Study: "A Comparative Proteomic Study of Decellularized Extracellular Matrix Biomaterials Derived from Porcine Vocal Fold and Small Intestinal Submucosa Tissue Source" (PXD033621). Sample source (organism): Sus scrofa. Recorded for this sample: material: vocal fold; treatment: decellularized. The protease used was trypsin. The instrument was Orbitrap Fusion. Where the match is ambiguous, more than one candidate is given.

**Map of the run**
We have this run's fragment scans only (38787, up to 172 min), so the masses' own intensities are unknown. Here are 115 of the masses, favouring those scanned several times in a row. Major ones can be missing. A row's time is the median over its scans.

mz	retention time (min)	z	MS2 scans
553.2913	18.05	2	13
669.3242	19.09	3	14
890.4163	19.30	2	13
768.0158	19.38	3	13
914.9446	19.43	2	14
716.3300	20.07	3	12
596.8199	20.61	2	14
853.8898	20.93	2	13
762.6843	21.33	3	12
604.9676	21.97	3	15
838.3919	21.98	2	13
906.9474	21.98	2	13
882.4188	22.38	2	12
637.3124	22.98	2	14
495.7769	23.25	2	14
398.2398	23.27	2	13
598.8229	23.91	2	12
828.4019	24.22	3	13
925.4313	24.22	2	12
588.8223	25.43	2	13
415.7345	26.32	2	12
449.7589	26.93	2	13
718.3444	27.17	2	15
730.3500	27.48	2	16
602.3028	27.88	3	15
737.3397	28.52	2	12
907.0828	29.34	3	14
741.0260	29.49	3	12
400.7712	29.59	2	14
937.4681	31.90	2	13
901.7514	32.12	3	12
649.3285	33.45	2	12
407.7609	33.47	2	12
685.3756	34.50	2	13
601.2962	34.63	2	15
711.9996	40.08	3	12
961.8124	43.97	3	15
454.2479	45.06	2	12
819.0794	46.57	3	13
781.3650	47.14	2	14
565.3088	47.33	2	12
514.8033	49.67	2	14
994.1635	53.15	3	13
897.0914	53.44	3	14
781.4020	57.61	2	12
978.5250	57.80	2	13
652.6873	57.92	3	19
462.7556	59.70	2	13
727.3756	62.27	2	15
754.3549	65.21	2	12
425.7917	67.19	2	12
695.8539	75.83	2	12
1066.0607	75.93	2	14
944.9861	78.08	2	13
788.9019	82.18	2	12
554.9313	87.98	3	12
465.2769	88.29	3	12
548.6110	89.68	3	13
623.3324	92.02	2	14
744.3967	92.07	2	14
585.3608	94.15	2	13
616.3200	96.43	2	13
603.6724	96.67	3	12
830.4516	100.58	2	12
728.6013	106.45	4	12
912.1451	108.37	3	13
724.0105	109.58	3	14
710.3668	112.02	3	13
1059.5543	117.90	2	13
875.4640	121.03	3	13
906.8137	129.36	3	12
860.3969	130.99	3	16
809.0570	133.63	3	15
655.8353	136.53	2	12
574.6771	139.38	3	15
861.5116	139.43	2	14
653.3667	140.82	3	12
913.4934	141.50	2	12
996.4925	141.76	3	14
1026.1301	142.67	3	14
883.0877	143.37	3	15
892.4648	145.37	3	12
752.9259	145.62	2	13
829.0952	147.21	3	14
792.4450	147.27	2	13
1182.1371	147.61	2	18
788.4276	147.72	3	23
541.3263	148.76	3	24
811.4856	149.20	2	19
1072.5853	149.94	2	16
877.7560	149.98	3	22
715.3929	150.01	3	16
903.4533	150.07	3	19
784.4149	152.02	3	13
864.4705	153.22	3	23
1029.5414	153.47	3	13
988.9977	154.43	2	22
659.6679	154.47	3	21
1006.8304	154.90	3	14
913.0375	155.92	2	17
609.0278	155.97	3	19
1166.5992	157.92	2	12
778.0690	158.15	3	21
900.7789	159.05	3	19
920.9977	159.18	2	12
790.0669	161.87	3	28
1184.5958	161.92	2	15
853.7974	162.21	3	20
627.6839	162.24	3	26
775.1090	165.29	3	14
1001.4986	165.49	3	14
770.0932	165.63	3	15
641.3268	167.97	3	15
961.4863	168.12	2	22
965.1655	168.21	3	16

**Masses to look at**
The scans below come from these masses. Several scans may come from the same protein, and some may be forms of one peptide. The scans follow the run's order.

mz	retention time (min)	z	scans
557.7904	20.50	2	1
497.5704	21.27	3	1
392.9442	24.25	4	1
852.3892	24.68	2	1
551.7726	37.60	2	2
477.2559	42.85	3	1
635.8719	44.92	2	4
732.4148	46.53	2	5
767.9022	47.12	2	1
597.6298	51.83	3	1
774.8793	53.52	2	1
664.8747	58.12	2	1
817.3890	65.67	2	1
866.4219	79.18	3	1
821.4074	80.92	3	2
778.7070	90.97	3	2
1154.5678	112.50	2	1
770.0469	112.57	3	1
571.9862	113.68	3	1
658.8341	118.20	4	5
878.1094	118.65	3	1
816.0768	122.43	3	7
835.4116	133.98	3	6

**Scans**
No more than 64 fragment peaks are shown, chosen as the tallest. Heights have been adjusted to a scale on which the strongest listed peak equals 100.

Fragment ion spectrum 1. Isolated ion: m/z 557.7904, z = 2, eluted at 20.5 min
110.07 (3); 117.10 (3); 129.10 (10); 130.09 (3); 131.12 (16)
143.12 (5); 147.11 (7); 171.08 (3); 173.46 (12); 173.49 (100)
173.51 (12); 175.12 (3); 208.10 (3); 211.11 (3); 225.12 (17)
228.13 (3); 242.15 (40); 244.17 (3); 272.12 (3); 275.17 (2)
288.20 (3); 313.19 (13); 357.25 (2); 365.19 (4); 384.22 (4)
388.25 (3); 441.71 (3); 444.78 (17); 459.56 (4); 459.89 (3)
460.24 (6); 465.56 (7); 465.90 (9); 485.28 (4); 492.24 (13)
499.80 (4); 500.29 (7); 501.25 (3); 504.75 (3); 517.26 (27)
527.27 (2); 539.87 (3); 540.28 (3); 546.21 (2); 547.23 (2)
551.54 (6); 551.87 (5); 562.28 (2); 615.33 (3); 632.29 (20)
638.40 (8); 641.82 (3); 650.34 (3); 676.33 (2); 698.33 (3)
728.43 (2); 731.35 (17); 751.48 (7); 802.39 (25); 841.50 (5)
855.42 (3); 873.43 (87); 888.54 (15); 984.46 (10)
Plausible peptides:
1) LQAAVDGPTDK (secure, 99%)
From: B-cell receptor-associated protein (A0A480VNC1)
What each peak is: 129.10 is y1-H2O, 130.09 is y1-NH3, 147.11 is y1, 225.12 is b2-NH3, 242.15 is b2, 272.12 is int(VDG), 313.19 is b3, 384.22 is b4, 460.24 is y4, 492.24 is y10-H2O++, 501.25 is y10++, 517.26 is y5, 632.29 is y6, 731.35 is y7, 802.39 is y8, 855.42 is y9-H2O, 873.43 is y9, 984.46 is y10-NH3

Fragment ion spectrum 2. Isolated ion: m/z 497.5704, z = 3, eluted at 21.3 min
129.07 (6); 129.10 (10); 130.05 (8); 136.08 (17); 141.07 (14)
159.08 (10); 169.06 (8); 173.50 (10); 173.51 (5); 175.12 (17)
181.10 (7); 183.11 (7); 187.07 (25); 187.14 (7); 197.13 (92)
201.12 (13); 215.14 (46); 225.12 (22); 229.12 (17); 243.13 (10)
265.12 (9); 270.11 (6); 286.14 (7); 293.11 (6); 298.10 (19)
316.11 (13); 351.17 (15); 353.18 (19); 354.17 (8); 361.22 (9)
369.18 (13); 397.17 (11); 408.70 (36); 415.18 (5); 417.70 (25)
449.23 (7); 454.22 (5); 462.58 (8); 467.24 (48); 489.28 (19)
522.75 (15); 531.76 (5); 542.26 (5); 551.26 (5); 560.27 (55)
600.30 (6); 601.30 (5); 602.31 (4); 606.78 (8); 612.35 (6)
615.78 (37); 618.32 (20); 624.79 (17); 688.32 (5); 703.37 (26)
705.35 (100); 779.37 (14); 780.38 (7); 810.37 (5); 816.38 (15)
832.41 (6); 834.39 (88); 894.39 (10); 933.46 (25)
Plausible peptides:
1) ELEGEVESEQK(+58.01)R (favoured, 75%)
2) something else (outside chance, 25%)
From: Myosin-1 (MYH1, Q9TV61) (or a close relative), if the peptide is right
What each peak is: 159.08 is int(EG-CO), 169.06 is int(EG-H2O), 175.12 is y1, 187.07 is int(EG), 201.12 is int(EV-CO), 215.14 is a2, 225.12 is b2-H2O, 229.12 is int(EV), 243.13 is b2, 286.14 is int(GEV), 298.10 is int(EGE-H2O), 316.11 is int(EGE), 353.18 is y5++, 354.17 is b3-H2O, 361.22 is y2, 408.70 is y6-H2O++, 415.18 is int(EGEV), 417.70 is y6++, 467.24 is y7++, 489.28 is y3, 522.75 is y8-H2O++, 531.76 is y8++, 551.26 is y9-H2O++, 560.27 is y9++, 601.30 is y4-NH3, 615.78 is y10-H2O++, 618.32 is y4, 624.79 is y10++, 688.32 is y5-NH3, 705.35 is y5, 816.38 is y6-H2O, 834.39 is y6, 933.46 is y7

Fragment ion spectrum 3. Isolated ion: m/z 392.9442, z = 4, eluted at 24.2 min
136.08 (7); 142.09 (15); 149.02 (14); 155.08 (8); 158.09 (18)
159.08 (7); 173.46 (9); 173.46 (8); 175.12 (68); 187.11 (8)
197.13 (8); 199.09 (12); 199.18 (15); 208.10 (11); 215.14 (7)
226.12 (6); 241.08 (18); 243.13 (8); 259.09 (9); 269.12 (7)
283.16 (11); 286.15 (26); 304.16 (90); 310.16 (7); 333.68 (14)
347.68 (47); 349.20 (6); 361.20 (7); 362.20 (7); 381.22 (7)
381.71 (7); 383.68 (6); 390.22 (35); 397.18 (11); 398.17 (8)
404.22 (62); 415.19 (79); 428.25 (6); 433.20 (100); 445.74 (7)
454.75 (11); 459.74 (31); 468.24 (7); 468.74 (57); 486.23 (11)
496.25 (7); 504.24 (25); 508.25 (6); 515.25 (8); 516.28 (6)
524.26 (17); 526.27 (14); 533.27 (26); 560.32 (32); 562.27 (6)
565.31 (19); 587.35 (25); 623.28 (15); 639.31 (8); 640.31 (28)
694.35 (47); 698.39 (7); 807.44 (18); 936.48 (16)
Plausible peptides:
1) K(+58.01)LQHELEEAEER (favoured, 75%)
2) something else (outside chance, 25%)
From: Myosin-1 (MYH1, Q9TV61) (or a close relative), if the peptide is right
What each peak is: 142.09 is b2-NH3++, 158.09 is y1-NH3, 175.12 is y1, 208.10 is y3-H2O++, 215.14 is int(EL-CO), 241.08 is int(EE-H2O), 243.13 is int(EL), 259.09 is int(EE), 283.16 is b4++, 286.15 is y2-H2O, 304.16 is y2, 347.68 is b5++, 404.22 is b6++, 415.19 is y3-H2O, 428.25 is b3, 433.20 is y3, 459.74 is b7-H2O++, 468.74 is b7++, 486.23 is y4-H2O, 504.24 is y4, 508.25 is int(LQHE), 524.26 is b8-H2O++, 533.27 is b8++, 565.31 is b4, 694.35 is b5, 807.44 is b6, 936.48 is b7

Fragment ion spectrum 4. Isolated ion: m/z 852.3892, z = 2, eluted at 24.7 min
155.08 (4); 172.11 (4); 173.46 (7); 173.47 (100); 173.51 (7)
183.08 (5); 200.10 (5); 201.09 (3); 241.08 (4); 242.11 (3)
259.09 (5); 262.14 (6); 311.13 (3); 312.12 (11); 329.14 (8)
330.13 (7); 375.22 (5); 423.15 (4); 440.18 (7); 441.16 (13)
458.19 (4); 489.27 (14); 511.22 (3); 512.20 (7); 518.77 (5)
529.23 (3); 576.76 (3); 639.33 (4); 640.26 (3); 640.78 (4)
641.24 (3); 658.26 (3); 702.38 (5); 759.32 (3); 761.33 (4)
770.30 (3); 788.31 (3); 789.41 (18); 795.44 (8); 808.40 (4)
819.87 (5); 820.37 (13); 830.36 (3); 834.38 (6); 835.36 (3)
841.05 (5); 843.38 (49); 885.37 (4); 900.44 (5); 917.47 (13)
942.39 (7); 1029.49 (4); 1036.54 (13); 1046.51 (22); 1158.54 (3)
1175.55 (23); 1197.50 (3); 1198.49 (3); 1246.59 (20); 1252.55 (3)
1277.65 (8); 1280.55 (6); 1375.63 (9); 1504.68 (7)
Plausible peptides:
1) QAEEAEEQSNVNLS(+27.99)K (probable, 90%)
From: Myosin-1 (MYH1, Q9TV61) (or a close relative)
What each peak is: 172.11 is a2, 183.08 is b2-NH3, 200.10 is b2, 201.09 is int(AE), 241.08 is int(EE-H2O), 259.09 is int(EE), 262.14 is y2, 311.13 is b3-H2O, 312.12 is b3-NH3, 329.14 is b3, 330.13 is int(AEE), 375.22 is y3, 440.18 is b4-H2O, 441.16 is b4-NH3, 458.19 is b4, 489.27 is y4, 511.22 is b5-H2O, 512.20 is b5-NH3, 529.23 is b5, 640.26 is b6-H2O, 641.24 is b6-NH3, 658.26 is b6, 702.38 is y6, 789.41 is y7, 843.38 is precursor-H2O++, 900.44 is y8-NH3, 917.47 is y8, 1029.49 is y9-NH3, 1046.51 is y9, 1175.55 is y10, 1197.50 is b11-H2O, 1198.49 is b11-NH3, 1246.59 is y11, 1375.63 is y12, 1504.68 is y13

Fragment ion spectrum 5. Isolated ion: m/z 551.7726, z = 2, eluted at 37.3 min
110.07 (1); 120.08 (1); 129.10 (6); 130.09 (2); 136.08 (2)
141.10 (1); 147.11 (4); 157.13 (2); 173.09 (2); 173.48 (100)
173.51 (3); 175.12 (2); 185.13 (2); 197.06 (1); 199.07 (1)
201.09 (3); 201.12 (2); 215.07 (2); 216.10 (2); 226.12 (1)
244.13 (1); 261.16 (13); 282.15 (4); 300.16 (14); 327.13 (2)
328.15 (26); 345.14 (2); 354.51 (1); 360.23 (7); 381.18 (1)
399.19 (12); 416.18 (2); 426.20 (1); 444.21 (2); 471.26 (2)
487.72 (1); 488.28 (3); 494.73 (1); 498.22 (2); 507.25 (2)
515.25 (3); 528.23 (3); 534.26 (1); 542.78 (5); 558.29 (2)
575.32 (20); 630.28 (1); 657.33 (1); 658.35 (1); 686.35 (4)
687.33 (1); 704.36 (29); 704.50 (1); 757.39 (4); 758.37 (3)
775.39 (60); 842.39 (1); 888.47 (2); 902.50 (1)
Plausible peptides:
1) (+27.99)-ADIAESQVNK (probable, 85%)
2) something else (outside chance, 15%)
From: Myosin-1 (MYH1, Q9TV61) (or a close relative)
What each peak is: 129.10 is y1-H2O, 130.09 is y1-NH3, 147.11 is y1, 157.13 is int(IA-CO), 173.09 is int(AE-CO), 185.13 is int(IA), 197.06 is b2-H2O, 201.09 is int(AE), 215.07 is b2, 216.10 is int(SQ), 244.13 is y2-NH3, 261.16 is y2, 300.16 is a3, 327.13 is int(ESQ-H2O), 328.15 is b3, 345.14 is int(ESQ), 360.23 is y3, 381.18 is b4-H2O, 399.19 is b4, 416.18 is int(AESQ), 444.21 is int(ESQV), 471.26 is y4-NH3, 488.28 is y4, 528.23 is b5, 558.29 is y5-NH3, 575.32 is y5, 686.35 is y6-H2O, 687.33 is y6-NH3, 704.36 is y6, 758.37 is y7-NH3, 775.39 is y7, 842.39 is b8, 888.47 is y8

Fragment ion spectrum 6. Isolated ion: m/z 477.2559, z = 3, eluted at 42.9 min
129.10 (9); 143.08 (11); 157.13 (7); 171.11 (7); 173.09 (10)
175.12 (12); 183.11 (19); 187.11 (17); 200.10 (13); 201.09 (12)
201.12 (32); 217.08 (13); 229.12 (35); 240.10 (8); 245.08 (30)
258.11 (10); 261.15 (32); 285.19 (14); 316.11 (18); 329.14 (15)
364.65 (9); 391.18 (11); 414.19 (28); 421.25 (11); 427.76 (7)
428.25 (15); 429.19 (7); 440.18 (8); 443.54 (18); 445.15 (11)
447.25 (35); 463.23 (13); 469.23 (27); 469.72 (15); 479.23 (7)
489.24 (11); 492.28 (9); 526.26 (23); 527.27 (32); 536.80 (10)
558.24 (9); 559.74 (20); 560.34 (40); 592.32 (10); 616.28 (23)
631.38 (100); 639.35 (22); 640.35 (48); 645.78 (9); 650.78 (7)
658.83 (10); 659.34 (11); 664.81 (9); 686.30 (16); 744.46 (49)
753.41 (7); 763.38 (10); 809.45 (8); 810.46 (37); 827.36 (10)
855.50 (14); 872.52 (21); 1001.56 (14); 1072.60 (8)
Plausible peptides:
1) LDEAEQLALK(+58.01)GGK (outside chance, 35%)
2) LDEAEQIALK(+58.01)GGK (outside chance, 35%)
3) something else (outside chance, 30%)
Mass alone cannot separate the I and L versions.
From: Myosin-1 (MYH1, Q9TV61) (or a close relative), if the peptide is right
What each peak is for the leading candidate: 129.10 is y1-H2O, 173.09 is int(EA-CO), 187.11 is y2-NH3, 201.09 is int(EA), 201.12 is a2, 217.08 is int(DE-CO), 229.12 is b2, 240.10 is int(EQ-H2O), 245.08 is int(DE), 258.11 is int(EQ), 261.15 is y3, 316.11 is int(DEA), 329.14 is int(AEQ), 428.25 is y8-NH3++, 429.19 is b4, 445.15 is int(DEAE), 447.25 is y4, 492.28 is y9-H2O++, 536.80 is y10++, 558.24 is b5, 560.34 is y5, 592.32 is y11-H2O++, 631.38 is y6, 658.83 is y12++, 659.34 is y12++ isotope, 686.30 is b6, 744.46 is y7, 855.50 is y8-NH3, 872.52 is y8, 1001.56 is y9, 1072.60 is y10

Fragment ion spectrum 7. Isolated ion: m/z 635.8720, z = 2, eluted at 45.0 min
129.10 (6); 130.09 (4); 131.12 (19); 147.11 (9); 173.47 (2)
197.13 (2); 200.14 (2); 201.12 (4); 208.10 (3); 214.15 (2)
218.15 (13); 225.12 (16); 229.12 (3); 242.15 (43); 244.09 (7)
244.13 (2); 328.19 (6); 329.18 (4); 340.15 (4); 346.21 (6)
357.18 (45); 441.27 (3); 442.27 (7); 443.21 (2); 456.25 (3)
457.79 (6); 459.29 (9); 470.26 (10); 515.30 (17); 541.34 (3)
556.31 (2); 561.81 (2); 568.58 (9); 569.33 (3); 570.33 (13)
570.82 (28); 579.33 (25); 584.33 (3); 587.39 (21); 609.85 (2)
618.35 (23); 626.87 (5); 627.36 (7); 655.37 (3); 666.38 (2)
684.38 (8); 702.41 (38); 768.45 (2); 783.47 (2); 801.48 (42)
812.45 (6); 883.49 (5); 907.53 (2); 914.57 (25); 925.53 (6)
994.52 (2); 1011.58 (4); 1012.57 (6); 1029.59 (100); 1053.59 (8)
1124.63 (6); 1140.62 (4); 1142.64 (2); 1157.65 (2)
Plausible peptides:
1) LQDLVDKLQAK (secure, 99%)
From: Myosin-1 (MYH1, Q9TV61) (or a close relative)
What each peak is: 129.10 is y1-H2O, 130.09 is y1-NH3, 147.11 is y1, 200.14 is y2-H2O, 201.12 is y2-NH3, 214.15 is a2, 218.15 is y2, 225.12 is b2-NH3, 229.12 is int(DL), 242.15 is b2, 244.09 is int(QD), 244.13 is int(DK), 329.18 is a3, 340.15 is b3-NH3, 346.21 is y3, 357.18 is b3, 442.27 is y4-NH3, 443.21 is int(DLVD), 456.25 is int(QDLV), 457.79 is y8++, 459.29 is y4, 470.26 is b4, 515.30 is y9++, 541.34 is a5, 569.33 is b5, 570.33 is y10-H2O++, 570.82 is y10-NH3++, 579.33 is y10++, 587.39 is y5, 626.87 is precursor-H2O++, 627.36 is precursor-NH3++, 702.41 is y6, 783.47 is y7-H2O, 801.48 is y7, 812.45 is b7, 907.53 is b8-H2O, 914.57 is y8, 925.53 is b8, 1011.58 is y9-H2O, 1012.57 is y9-NH3, 1029.59 is y9, 1053.59 is b9, 1124.63 is b10, 1140.62 is y10-NH3, 1157.65 is y10

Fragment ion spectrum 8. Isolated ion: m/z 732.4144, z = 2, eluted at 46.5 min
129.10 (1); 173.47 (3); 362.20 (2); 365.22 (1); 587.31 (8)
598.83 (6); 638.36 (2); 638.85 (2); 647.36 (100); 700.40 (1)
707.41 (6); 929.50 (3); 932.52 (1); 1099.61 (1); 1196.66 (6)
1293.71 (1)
Plausible peptides:
1) VAPPGLTQIPQSQK (secure, 99%)
From: Sodium/potassium-transporting ATPase subunit beta-1 (ATP1B1, P05027)
What each peak is: 129.10 is y1-H2O, 362.20 is y3, 365.22 is b4, 587.31 is y5, 598.83 is y11++, 638.36 is y12-H2O++, 638.85 is y12-NH3++, 647.36 is y12++, 700.40 is y6, 929.50 is y8, 1099.61 is y10, 1196.66 is y11, 1293.71 is y12

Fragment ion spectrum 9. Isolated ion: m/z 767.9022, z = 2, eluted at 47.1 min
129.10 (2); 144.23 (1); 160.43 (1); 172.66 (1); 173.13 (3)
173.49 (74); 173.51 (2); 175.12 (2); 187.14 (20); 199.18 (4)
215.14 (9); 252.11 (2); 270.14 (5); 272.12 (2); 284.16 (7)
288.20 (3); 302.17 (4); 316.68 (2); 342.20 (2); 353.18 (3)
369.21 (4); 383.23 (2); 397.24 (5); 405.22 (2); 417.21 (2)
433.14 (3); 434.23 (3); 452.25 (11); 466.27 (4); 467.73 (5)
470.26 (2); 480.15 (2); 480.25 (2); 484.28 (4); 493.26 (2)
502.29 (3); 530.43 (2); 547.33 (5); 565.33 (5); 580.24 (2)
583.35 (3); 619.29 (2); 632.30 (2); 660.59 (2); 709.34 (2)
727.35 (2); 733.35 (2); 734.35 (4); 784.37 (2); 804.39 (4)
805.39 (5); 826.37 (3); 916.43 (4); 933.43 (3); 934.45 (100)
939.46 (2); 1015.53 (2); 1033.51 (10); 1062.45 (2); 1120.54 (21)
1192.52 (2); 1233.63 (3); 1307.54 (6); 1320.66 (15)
Plausible peptides:
1) TISLSVPQSEASSTK (secure, 99%)
From: AMP deaminase (AMPD1, A0A8D1MIJ2)
What each peak is: 129.10 is y1-H2O, 187.14 is a2, 215.14 is b2, 284.16 is b3-H2O, 302.17 is b3, 397.24 is b4-H2O, 467.73 is y9++, 484.28 is b5-H2O, 493.26 is y5, 502.29 is b5, 583.35 is b6-H2O, 916.43 is y9-H2O, 934.45 is y9, 1033.51 is y10, 1120.54 is y11, 1233.63 is y12, 1320.66 is y13
Probable second peptide in the scan: LLDEEEATDNDLR [z=2] - 175.12 is y1, 288.20 is y2, 342.20 is b3, 632.30 is y5, 733.35 is y6, 933.43 is y8

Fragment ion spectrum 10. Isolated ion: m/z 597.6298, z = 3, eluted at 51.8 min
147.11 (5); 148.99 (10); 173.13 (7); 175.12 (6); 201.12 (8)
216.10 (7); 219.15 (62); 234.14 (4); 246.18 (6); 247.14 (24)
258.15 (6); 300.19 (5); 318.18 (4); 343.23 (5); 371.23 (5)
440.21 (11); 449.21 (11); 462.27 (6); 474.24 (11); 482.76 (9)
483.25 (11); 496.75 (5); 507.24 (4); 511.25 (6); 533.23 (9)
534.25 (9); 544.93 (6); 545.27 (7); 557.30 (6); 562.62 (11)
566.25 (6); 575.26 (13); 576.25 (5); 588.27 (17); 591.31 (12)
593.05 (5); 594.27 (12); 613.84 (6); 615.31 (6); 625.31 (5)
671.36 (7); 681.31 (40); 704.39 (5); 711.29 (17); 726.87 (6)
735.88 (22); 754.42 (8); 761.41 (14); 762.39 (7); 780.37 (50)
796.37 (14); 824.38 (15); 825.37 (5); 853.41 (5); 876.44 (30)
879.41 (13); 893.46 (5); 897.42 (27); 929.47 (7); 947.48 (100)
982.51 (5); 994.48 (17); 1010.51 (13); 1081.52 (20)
Plausible peptides:
1) RFSFSGNTLVSSSADSK via the M+1 peak (secure, 99%)
From: Neutral alpha-glucosidase AB (GANAB, P79403)
What each peak is: 147.11 is y1, 234.14 is y2, 300.19 is int(LVS), 440.21 is b8-H2O++, 449.21 is b8++, 496.75 is b9-H2O++, 507.24 is y5, 594.27 is y6, 625.31 is b5, 681.31 is y7, 780.37 is y8, 796.37 is b7, 879.41 is b8-H2O, 893.46 is y9, 897.42 is b8, 982.51 is a9, 1010.51 is b9

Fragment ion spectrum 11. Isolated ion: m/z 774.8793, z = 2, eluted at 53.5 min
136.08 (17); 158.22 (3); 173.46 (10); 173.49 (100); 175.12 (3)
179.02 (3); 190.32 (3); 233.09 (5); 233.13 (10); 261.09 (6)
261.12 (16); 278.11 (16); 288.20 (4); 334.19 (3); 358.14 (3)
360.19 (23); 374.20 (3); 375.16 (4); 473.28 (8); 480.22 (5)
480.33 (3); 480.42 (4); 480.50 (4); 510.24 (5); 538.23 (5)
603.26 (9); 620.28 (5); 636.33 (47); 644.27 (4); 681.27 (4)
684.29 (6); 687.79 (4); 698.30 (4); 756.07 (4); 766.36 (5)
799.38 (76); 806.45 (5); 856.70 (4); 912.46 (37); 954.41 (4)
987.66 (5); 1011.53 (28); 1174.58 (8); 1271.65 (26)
Plausible peptides:
1) YNPYVLPVHC(+58.01)TGK (secure, 99%)
From: Sodium/potassium-transporting ATPase subunit beta-1 (ATP1B1, P05027)
What each peak is: 136.08 is immonium Y, 233.13 is int(PY-CO), 261.09 is b2-NH3, 261.12 is int(PY), 278.11 is b2, 358.14 is b3-NH3, 360.19 is int(PYV), 375.16 is b3, 473.28 is int(PYVL), 510.24 is a4, 538.23 is b4, 603.26 is y5, 620.28 is b5-NH3, 636.33 is y11++, 799.38 is y7, 912.46 is y8, 1011.53 is y9, 1174.58 is y10, 1271.65 is y11

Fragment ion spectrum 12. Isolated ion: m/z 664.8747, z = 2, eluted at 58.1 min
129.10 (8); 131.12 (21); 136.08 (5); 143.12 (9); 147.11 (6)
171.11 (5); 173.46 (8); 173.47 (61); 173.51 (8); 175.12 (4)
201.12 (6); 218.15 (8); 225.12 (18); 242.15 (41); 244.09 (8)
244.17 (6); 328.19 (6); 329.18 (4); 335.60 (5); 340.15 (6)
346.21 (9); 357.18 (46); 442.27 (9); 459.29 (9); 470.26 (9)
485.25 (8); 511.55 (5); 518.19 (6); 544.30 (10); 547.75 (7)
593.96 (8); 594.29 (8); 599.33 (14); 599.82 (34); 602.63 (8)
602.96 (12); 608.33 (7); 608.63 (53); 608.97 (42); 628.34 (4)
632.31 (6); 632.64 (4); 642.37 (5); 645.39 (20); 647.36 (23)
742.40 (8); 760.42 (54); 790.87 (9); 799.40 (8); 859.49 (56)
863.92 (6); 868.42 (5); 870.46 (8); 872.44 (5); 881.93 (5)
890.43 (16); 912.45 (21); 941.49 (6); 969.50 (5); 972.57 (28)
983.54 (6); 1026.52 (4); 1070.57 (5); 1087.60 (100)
Relative to scan 7, the neutral mass is about 58.01 Da heavier. The peaks in common include that scan's b2, b3, b4, y1, y2, y3 and y4. Shifted by that mass: scan 7's b7 to 870.46, b8 to 983.54, y5 to 645.39, y6 to 760.42, y7 to 859.49.
Plausible peptides:
1) LQDLVDK(+58.01)LQAK (favoured, 75%)
2) something else (outside chance, 25%)
From: Myosin-1 (MYH1, Q9TV61) (or a close relative), if the peptide is right
What each peak is: 129.10 is y1-H2O, 147.11 is y1, 201.12 is y2-NH3, 218.15 is y2, 225.12 is b2-NH3, 242.15 is b2, 244.09 is int(QD), 329.18 is a3, 340.15 is b3-NH3, 346.21 is y3, 357.18 is b3, 442.27 is y4-NH3, 459.29 is y4, 470.26 is b4, 544.30 is y9++, 599.33 is y10-H2O++, 599.82 is y10-NH3++, 608.33 is y10++, 645.39 is y5, 760.42 is y6, 859.49 is y7, 870.46 is b7, 972.57 is y8, 983.54 is b8, 1070.57 is y9-NH3, 1087.60 is y9

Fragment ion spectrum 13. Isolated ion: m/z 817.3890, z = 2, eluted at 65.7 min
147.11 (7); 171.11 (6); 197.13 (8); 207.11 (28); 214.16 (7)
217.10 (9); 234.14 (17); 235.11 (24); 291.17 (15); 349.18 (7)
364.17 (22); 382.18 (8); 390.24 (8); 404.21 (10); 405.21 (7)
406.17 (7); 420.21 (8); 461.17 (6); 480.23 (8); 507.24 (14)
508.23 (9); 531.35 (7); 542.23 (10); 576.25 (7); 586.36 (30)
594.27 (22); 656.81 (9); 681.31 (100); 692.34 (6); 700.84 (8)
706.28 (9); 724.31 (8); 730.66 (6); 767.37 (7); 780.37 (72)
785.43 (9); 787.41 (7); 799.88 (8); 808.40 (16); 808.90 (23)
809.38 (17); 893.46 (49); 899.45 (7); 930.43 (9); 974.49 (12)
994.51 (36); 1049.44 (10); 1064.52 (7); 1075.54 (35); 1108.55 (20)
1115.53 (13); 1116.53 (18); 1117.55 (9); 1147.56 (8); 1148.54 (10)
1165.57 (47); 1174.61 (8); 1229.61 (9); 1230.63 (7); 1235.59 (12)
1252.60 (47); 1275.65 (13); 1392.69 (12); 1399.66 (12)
Plausible peptides:
1) FSFSGNTLVSSSADSK (secure, 99%)
From: Neutral alpha-glucosidase AB (GANAB, P79403)
What each peak is: 147.11 is y1, 207.11 is a2, 217.10 is b2-H2O, 234.14 is y2, 235.11 is b2, 349.18 is y3, 364.17 is b3-H2O, 382.18 is b3, 406.17 is int(FSGN), 420.21 is y4, 507.24 is y5, 594.27 is y6, 681.31 is y7, 780.37 is y8, 893.46 is y9, 994.51 is y10, 1108.55 is y11, 1147.56 is y12-H2O, 1148.54 is y12-NH3, 1165.57 is y12, 1252.60 is y13, 1399.66 is y14
Probable second peptide in the scan: TPC(+58.01)TVTC(+58.01)NIPVVSGK [z=2] - 291.17 is y3, 390.24 is y4, 461.17 is b4, 586.36 is y6, 974.49 is y9, 1075.54 is y10, 1174.61 is y11, 1275.65 is y12

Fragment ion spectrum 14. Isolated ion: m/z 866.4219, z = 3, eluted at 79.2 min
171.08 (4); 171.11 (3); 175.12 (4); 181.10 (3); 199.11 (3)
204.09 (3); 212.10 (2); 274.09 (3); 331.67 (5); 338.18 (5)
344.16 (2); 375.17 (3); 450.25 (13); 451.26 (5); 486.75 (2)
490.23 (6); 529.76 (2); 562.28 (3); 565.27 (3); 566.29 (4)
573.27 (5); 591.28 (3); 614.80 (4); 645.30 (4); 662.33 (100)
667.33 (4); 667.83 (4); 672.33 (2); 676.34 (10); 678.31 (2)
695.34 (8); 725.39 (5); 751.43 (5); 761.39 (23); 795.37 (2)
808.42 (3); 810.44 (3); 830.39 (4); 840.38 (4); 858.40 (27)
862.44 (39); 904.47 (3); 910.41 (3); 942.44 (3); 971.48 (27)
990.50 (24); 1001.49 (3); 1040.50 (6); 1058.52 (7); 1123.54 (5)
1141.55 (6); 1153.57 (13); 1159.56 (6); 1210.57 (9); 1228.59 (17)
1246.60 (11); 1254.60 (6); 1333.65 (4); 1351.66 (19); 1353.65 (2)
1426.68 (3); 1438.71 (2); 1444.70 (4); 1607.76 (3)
Plausible peptides:
1) LSHIDEYISTSPTYQTVPDFQR (secure, 99%)
From: AMP deaminase (AMPD1, A0A8D1MIJ2)
What each peak is: 171.11 is int(PT-CO), 175.12 is y1, 181.10 is int(PT-H2O), 199.11 is int(PT), 331.67 is y5++, 338.18 is b3, 450.25 is y3, 451.26 is b4, 486.75 is y8-H2O++, 490.23 is int(PTYQ), 529.76 is b9++, 565.27 is y4, 566.29 is b5, 591.28 is int(PTYQT), 614.80 is b11-H2O++, 645.30 is y5-NH3, 662.33 is y5, 667.33 is y11-H2O++, 667.83 is y11-NH3++, 672.33 is b12++, 676.34 is y11++, 695.34 is b6, 761.39 is y6, 795.37 is b14-H2O++, 858.40 is b7, 862.44 is y7, 971.48 is b8, 990.50 is y8, 1040.50 is b9-H2O, 1058.52 is b9, 1141.55 is b10-H2O, 1153.57 is y9, 1159.56 is b10, 1228.59 is b11-H2O, 1246.60 is b11, 1254.60 is y10, 1333.65 is y11-H2O, 1351.66 is y11, 1426.68 is b13-H2O, 1444.70 is b13, 1607.76 is b14

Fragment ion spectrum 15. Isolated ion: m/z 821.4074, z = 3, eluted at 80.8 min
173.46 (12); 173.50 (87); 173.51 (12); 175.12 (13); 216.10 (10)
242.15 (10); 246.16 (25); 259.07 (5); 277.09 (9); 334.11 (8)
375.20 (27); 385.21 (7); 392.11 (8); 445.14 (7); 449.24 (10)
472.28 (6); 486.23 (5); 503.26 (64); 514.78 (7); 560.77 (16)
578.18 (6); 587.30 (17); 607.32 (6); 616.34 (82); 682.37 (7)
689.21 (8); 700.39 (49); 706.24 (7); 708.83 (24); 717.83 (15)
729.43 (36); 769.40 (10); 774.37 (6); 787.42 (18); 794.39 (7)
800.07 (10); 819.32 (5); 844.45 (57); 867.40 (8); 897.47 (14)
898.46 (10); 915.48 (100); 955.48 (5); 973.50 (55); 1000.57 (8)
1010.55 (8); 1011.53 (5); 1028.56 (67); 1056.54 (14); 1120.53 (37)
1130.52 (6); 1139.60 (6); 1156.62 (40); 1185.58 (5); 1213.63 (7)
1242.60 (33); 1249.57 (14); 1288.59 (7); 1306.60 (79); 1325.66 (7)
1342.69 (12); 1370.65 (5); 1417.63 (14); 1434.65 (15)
Plausible peptides:
1) KLETDISQIQGEM(+15.99)EDIIQEAR (secure, 99%)
From: Myosin-1 (MYH1, Q9TV61)
What each peak is: 175.12 is y1, 216.10 is int(SQ), 242.15 is int(QI), 246.16 is y2, 259.07 is int(EM(+15.99)-H2O), 277.09 is int(EM(+15.99)), 334.11 is int(GEM(+15.99)), 375.20 is y3, 385.21 is b7-H2O++, 392.11 is int(M(+15.99)ED), 449.24 is b8-H2O++, 472.28 is b4, 486.23 is y4-NH3, 503.26 is y4, 514.78 is b9++, 560.77 is y9++, 587.30 is b5, 607.32 is b11++, 616.34 is y5, 682.37 is b6-H2O, 700.39 is b6, 708.83 is y12-H2O++, 717.83 is y12++, 729.43 is y6, 769.40 is b7-H2O, 774.37 is y13++, 787.42 is b7, 800.07 is precursor-CH4SO+++, 844.45 is y7, 867.40 is b15++, 897.47 is b8-H2O, 898.46 is b8-NH3, 915.48 is b8, 955.48 is y8-H2O, 973.50 is y8, 1000.57 is a9, 1010.55 is b9-H2O, 1011.53 is b9-NH3, 1028.56 is b9, 1056.54 is y9-CH4SO, 1120.53 is y9, 1139.60 is b10-NH3, 1156.62 is b10, 1185.58 is y10-CH4SO, 1213.63 is b11, 1242.60 is y11-CH4SO, 1249.57 is y10, 1288.59 is y11-H2O, 1306.60 is y11, 1325.66 is b12-NH3, 1342.69 is b12, 1370.65 is y12-CH4SO, 1417.63 is y12-NH3, 1434.65 is y12

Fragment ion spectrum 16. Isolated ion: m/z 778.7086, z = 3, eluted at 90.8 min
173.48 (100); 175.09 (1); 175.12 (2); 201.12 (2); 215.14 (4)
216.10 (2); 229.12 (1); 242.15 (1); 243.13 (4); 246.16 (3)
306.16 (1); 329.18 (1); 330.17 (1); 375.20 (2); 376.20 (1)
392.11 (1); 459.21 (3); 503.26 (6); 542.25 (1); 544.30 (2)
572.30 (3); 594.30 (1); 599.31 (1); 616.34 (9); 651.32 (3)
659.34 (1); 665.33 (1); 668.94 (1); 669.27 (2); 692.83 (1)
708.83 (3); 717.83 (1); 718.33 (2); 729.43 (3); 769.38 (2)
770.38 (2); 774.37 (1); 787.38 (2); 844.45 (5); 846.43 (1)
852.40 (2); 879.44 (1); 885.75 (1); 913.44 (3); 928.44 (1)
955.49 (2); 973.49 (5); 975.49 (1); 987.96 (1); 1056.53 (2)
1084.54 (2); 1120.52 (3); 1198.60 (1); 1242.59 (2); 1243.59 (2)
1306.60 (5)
Against scan 15, this peptide measures about 128.10 Da lighter. Shared peaks include that scan's y5, y6, y7, y8, y9, y11, y12++ and y13++. Moved by the same mass: scan 15's b5 to 459.21 (b4 here), b6 to 572.30 (b5 here), b8 to 787.38 (b7 here).
Plausible peptides:
1) LETDISQIQGEM(+15.99)EDIIQEAR (secure, 99%)
From: Myosin-1 (MYH1, Q9TV61)
What each peak is: 175.12 is y1, 215.14 is a2, 243.13 is b2, 246.16 is y2, 329.18 is int(ISQ), 330.17 is int(TDI), 375.20 is y3, 392.11 is int(M(+15.99)ED), 459.21 is b4, 503.26 is y4, 544.30 is a5, 572.30 is b5, 599.31 is y5-NH3, 616.34 is y5, 708.83 is y12-H2O++, 717.83 is y12++, 718.33 is y12++ isotope, 729.43 is y6, 769.38 is b7-H2O, 774.37 is y13++, 787.38 is b7, 844.45 is y7, 955.49 is y8-H2O, 973.49 is y8, 1056.53 is y9-CH4SO, 1120.52 is y9, 1242.59 is y11-CH4SO, 1243.59 is y11-CH4SO isotope, 1306.60 is y11

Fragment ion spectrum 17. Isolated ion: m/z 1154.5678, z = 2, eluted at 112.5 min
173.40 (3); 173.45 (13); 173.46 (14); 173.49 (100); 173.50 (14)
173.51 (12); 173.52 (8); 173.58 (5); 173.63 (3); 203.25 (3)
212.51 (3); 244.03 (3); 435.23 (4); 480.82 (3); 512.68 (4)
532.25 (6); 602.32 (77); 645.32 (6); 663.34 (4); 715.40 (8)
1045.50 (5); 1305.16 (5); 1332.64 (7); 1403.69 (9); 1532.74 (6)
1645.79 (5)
Plausible peptides:
1) IYEGSILEADC(+58.01)DILIPAASEK (probable, 90%)
From: Glutamate dehydrogenase 1, mitochondrial (GLUD1, P42174)
What each peak is: 532.25 is b5-H2O, 602.32 is y6, 645.32 is b6-H2O, 663.34 is b6, 715.40 is y7, 1332.64 is y12, 1403.69 is y13, 1532.74 is y14, 1645.79 is y15

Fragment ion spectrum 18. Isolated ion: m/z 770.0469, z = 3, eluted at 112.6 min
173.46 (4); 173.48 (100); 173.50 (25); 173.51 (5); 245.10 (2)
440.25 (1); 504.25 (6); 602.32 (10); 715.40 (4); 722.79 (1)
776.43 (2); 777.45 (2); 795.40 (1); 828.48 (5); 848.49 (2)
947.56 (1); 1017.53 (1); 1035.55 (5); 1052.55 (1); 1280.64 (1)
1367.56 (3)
Plausible peptides:
1) IYEGSILEADC(+58.01)DILIPAASEK (probable, 90%)
From: Glutamate dehydrogenase 1, mitochondrial (GLUD1, P42174)
What each peak is: 602.32 is y6, 715.40 is y7, 776.43 is b7, 828.48 is y8, 1367.56 is b12

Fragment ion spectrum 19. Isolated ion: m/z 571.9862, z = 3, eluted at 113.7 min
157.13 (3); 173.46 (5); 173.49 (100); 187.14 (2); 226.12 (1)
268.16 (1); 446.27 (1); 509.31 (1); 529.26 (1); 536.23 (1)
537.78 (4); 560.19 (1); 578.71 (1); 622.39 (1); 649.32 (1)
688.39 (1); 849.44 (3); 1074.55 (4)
Plausible peptides:
1) AITIAGIPQSIIEC(+58.01)VK (probable, 90%)
From: Poly(rC) binding protein 2 (PRR13, A0A8D1GAZ8)
What each peak is: 157.13 is a2, 268.16 is b3-H2O, 509.31 is b6-H2O, 529.26 is y9-NH3++, 536.23 is y4, 537.78 is y9++, 622.39 is b7-H2O, 649.32 is y5, 849.44 is y7, 1074.55 is y9

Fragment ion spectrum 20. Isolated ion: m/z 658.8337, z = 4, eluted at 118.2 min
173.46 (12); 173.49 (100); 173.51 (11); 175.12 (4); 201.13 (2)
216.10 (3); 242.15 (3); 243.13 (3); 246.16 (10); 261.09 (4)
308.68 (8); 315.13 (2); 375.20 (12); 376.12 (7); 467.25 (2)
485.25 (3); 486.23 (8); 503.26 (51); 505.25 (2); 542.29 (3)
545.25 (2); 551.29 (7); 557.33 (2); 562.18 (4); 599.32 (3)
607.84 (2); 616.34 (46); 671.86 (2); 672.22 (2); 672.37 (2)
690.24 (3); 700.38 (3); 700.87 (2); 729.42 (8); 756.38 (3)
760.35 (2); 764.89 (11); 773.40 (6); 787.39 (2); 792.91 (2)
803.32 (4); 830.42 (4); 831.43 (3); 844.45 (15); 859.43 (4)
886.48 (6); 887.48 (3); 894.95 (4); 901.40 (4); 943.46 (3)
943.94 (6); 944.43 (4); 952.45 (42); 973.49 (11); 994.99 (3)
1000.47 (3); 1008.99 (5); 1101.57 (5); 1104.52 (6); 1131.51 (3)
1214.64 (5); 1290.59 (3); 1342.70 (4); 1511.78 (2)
Plausible peptides:
1) K(+58.01)KLETDISQIQGEMEDIIQEAR (outside chance, 35%)
2) KK(+58.01)LETDISQIQGEMEDIIQEAR (outside chance, 35%)
3) something else (outside chance, 30%)
These differ only in where the modification sits.
From: Myosin-1 (MYH1, Q9TV61), if the peptide is right
What each peak is for the leading candidate: 175.12 is y1, 216.10 is int(SQ), 242.15 is int(QI), 243.13 is y4-H2O++, 246.16 is y2, 261.09 is int(EM), 308.68 is y5++, 315.13 is int(QGE), 375.20 is y3, 376.12 is int(MED), 467.25 is b12+++, 485.25 is y4-H2O, 486.23 is y4-NH3, 503.26 is y4, 542.29 is b9-H2O++, 551.29 is b9++, 557.33 is b4, 599.32 is y5-NH3, 607.84 is b10++, 616.34 is y5, 671.86 is b11++, 672.37 is b11++ isotope, 700.38 is b12++, 729.42 is y6, 756.38 is b6-NH3, 764.89 is b13++, 773.40 is b6, 830.42 is b14++, 844.45 is y7, 886.48 is b7, 894.95 is b15++, 943.46 is b16-H2O++, 943.94 is b16-NH3++, 952.45 is b16++, 973.49 is y8, 1000.47 is b17-NH3++, 1008.99 is b17++, 1101.57 is b9, 1104.52 is y9, 1214.64 is b10, 1290.59 is y11, 1342.70 is b11, 1511.78 is b13-NH3

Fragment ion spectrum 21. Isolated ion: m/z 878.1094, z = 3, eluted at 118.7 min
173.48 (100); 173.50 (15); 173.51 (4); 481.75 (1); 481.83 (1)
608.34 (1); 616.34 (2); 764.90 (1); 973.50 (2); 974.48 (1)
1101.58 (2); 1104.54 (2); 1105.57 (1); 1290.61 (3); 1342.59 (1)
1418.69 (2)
Plausible peptides:
1) KK(+58.01)LETDISQIQGEMEDIIQEAR (outside chance, 20%)
2) K(+58.01)KLETDISQIQGEMEDIIQEAR (outside chance, 20%)
3) something else (uncertain, 60%)
These differ only in where the modification sits.
From: Myosin-1 (MYH1, Q9TV61), if the peptide is right
What each peak is for the leading candidate: 616.34 is y5, 764.90 is b13++, 1101.58 is b9, 1104.54 is y9, 1290.61 is y11

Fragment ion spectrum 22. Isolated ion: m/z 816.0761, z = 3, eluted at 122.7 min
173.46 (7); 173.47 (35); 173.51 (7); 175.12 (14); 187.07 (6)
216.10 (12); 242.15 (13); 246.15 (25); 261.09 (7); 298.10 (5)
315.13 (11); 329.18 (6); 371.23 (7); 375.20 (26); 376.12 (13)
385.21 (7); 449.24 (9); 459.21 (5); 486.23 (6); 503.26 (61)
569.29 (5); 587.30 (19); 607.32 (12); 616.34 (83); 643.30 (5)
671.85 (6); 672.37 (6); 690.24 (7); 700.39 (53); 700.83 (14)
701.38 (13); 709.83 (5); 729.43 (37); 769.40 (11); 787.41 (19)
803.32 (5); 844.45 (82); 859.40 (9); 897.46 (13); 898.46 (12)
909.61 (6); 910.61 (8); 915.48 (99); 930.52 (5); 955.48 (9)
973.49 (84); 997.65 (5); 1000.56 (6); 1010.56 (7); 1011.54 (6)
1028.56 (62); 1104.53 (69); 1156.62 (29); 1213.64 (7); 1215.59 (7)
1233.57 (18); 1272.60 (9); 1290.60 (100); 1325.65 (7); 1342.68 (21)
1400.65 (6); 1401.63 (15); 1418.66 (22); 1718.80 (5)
Against scan 15, this peptide measures about 15.99 Da lighter. Shared peaks include scan 15's y1, y2, y3, y4, y5, y6, y7 and y8. Shifted by that mass, divided by the ion's charge: scan 15's b15++ to 859.40, y9 to 1104.53, y10 to 1233.57, y11 to 1290.60, y12 to 1418.66.
Plausible peptides:
1) KLETDISQIQGEMEDIIQEAR (secure, 99%)
From: Myosin-1 (MYH1, Q9TV61)
What each peak is: 175.12 is y1, 187.07 is int(GE), 216.10 is int(SQ), 242.15 is int(QI), 246.15 is y2, 261.09 is int(EM), 315.13 is int(QGE), 329.18 is int(ISQ), 371.23 is b3, 375.20 is y3, 376.12 is int(MED), 385.21 is b7-H2O++, 449.24 is b8-H2O++, 459.21 is int(LETD), 486.23 is y4-NH3, 503.26 is y4, 569.29 is b5-H2O, 587.30 is b5, 607.32 is b11++, 616.34 is y5, 671.85 is b12++, 700.39 is b6, 700.83 is y12-H2O++, 709.83 is y12++, 729.43 is y6, 769.40 is b7-H2O, 787.41 is b7, 844.45 is y7, 859.40 is b15++, 897.46 is b8-H2O, 898.46 is b8-NH3, 915.48 is b8, 955.48 is y8-H2O, 973.49 is y8, 1000.56 is a9, 1010.56 is b9-H2O, 1011.54 is b9-NH3, 1028.56 is b9, 1104.53 is y9, 1156.62 is b10, 1213.64 is b11, 1233.57 is y10, 1290.60 is y11, 1325.65 is b12-NH3, 1342.68 is b12, 1400.65 is y12-H2O, 1401.63 is y12-NH3, 1418.66 is y12

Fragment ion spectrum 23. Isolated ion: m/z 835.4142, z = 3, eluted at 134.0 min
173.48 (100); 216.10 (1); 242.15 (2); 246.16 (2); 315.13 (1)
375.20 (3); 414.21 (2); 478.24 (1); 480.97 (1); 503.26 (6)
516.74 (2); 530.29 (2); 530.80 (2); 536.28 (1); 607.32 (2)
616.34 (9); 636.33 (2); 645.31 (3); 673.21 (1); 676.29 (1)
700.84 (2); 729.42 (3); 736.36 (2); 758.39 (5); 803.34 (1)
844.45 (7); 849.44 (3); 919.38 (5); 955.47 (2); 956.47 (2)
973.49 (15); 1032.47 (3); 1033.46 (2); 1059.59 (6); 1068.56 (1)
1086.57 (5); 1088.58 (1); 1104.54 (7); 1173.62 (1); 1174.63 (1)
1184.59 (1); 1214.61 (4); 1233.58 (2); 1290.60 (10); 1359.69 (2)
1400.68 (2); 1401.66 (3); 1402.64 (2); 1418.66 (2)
Compared with scan 22, this peptide measures about 58.01 Da heavier. Shared peaks include scan 22's y4, y5, y6, y7, y9, y10, y11 and y12. Shifted by that mass: that scan's b5 to 645.31, b6 to 758.39, b8 to 973.49, b9 to 1086.57, b10 to 1214.61.
Plausible peptides:
1) K(+58.01)LETDISQIQGEMEDIIQEAR (favoured, 70%)
2) something else (outside chance, 30%)
From: Myosin-1 (MYH1, Q9TV61), if the peptide is right
What each peak is: 216.10 is int(SQ), 242.15 is int(QI), 246.16 is y2, 315.13 is int(QGE), 375.20 is y3, 414.21 is b7-H2O++, 478.24 is b8-H2O++, 503.26 is y4, 530.29 is b4, 616.34 is y5, 636.33 is b11++, 645.31 is b5, 700.84 is b12++, 729.42 is y6, 758.39 is b6, 844.45 is y7, 955.47 is b8-H2O, 956.47 is b8-NH3, 973.49 is b8, 1068.56 is b9-H2O, 1086.57 is b9, 1104.54 is y9, 1214.61 is b10, 1233.58 is y10, 1290.60 is y11, 1400.68 is b12, 1418.66 is y12

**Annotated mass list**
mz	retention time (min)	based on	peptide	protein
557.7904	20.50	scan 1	LQAAVDGPTDK	B-cell receptor-associated protein (A0A480VNC1)
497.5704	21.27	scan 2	ELEGEVESEQK(+58.01)R (uncertain)	MYH1 (or a close relative), if the peptide is right
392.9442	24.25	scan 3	K(+58.01)LQHELEEAEER (uncertain)	MYH1 (or a close relative), if the peptide is right
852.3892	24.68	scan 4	QAEEAEEQSNVNLS(+27.99)K	MYH1 (or a close relative)
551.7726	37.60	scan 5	(+27.99)-ADIAESQVNK	MYH1 (or a close relative)
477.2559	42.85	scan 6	LDEAEQLALK(+58.01)GGK (only a guess)	MYH1 (or a close relative), if the peptide is right
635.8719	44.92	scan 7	LQDLVDKLQAK	MYH1 (or a close relative)
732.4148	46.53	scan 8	VAPPGLTQIPQSQK	ATP1B1
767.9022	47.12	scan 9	TISLSVPQSEASSTK	AMPD1
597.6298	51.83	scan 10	RFSFSGNTLVSSSADSK via the M+1 peak	GANAB
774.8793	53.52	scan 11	YNPYVLPVHC(+58.01)TGK	ATP1B1
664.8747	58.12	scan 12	LQDLVDK(+58.01)LQAK (uncertain)	MYH1 (or a close relative), if the peptide is right
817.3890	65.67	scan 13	FSFSGNTLVSSSADSK	GANAB
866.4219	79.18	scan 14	LSHIDEYISTSPTYQTVPDFQR	AMPD1
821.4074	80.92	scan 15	KLETDISQIQGEM(+15.99)EDIIQEAR	MYH1
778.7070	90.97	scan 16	LETDISQIQGEM(+15.99)EDIIQEAR	MYH1
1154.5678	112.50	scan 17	IYEGSILEADC(+58.01)DILIPAASEK	GLUD1
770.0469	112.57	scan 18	IYEGSILEADC(+58.01)DILIPAASEK	GLUD1
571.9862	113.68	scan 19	AITIAGIPQSIIEC(+58.01)VK	PRR13
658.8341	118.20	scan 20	K(+58.01)KLETDISQIQGEMEDIIQEAR (only a guess)	MYH1, if the peptide is right
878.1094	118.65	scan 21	KK(+58.01)LETDISQIQGEMEDIIQEAR (only a guess)	MYH1, if the peptide is right
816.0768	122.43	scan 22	KLETDISQIQGEMEDIIQEAR	MYH1
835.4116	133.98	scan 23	K(+58.01)LETDISQIQGEMEDIIQEAR (uncertain)	MYH1, if the peptide is right

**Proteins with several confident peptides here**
- Scans 4, 5, 7, 15, 16 and 22: 5 peptides of Myosin-1 (MYH1, Q9TV61). These scans cover residues 1733-1753, 1868-1878, 1885-1899 and 1914-1923 of its 1939 residues. 3 of the peptides could also come from a close relative. Scans 2, 3, 6, 12, 20, 21 and 23 may belong here too.
- Scans 8 and 11: 2 peptides of Sodium/potassium-transporting ATPase subunit beta-1 (ATP1B1, P05027). These scans cover residues 72-85 and 204-216 of its 303 residues.
- Scans 9 and 14: 2 peptides of AMP deaminase (AMPD1, A0A8D1MIJ2). These scans cover residues 110-146 of its 776 residues.
- Scans 10 and 13: 2 peptides of Neutral alpha-glucosidase AB (GANAB, P79403). These scans cover residues 864-880 of its 944 residues.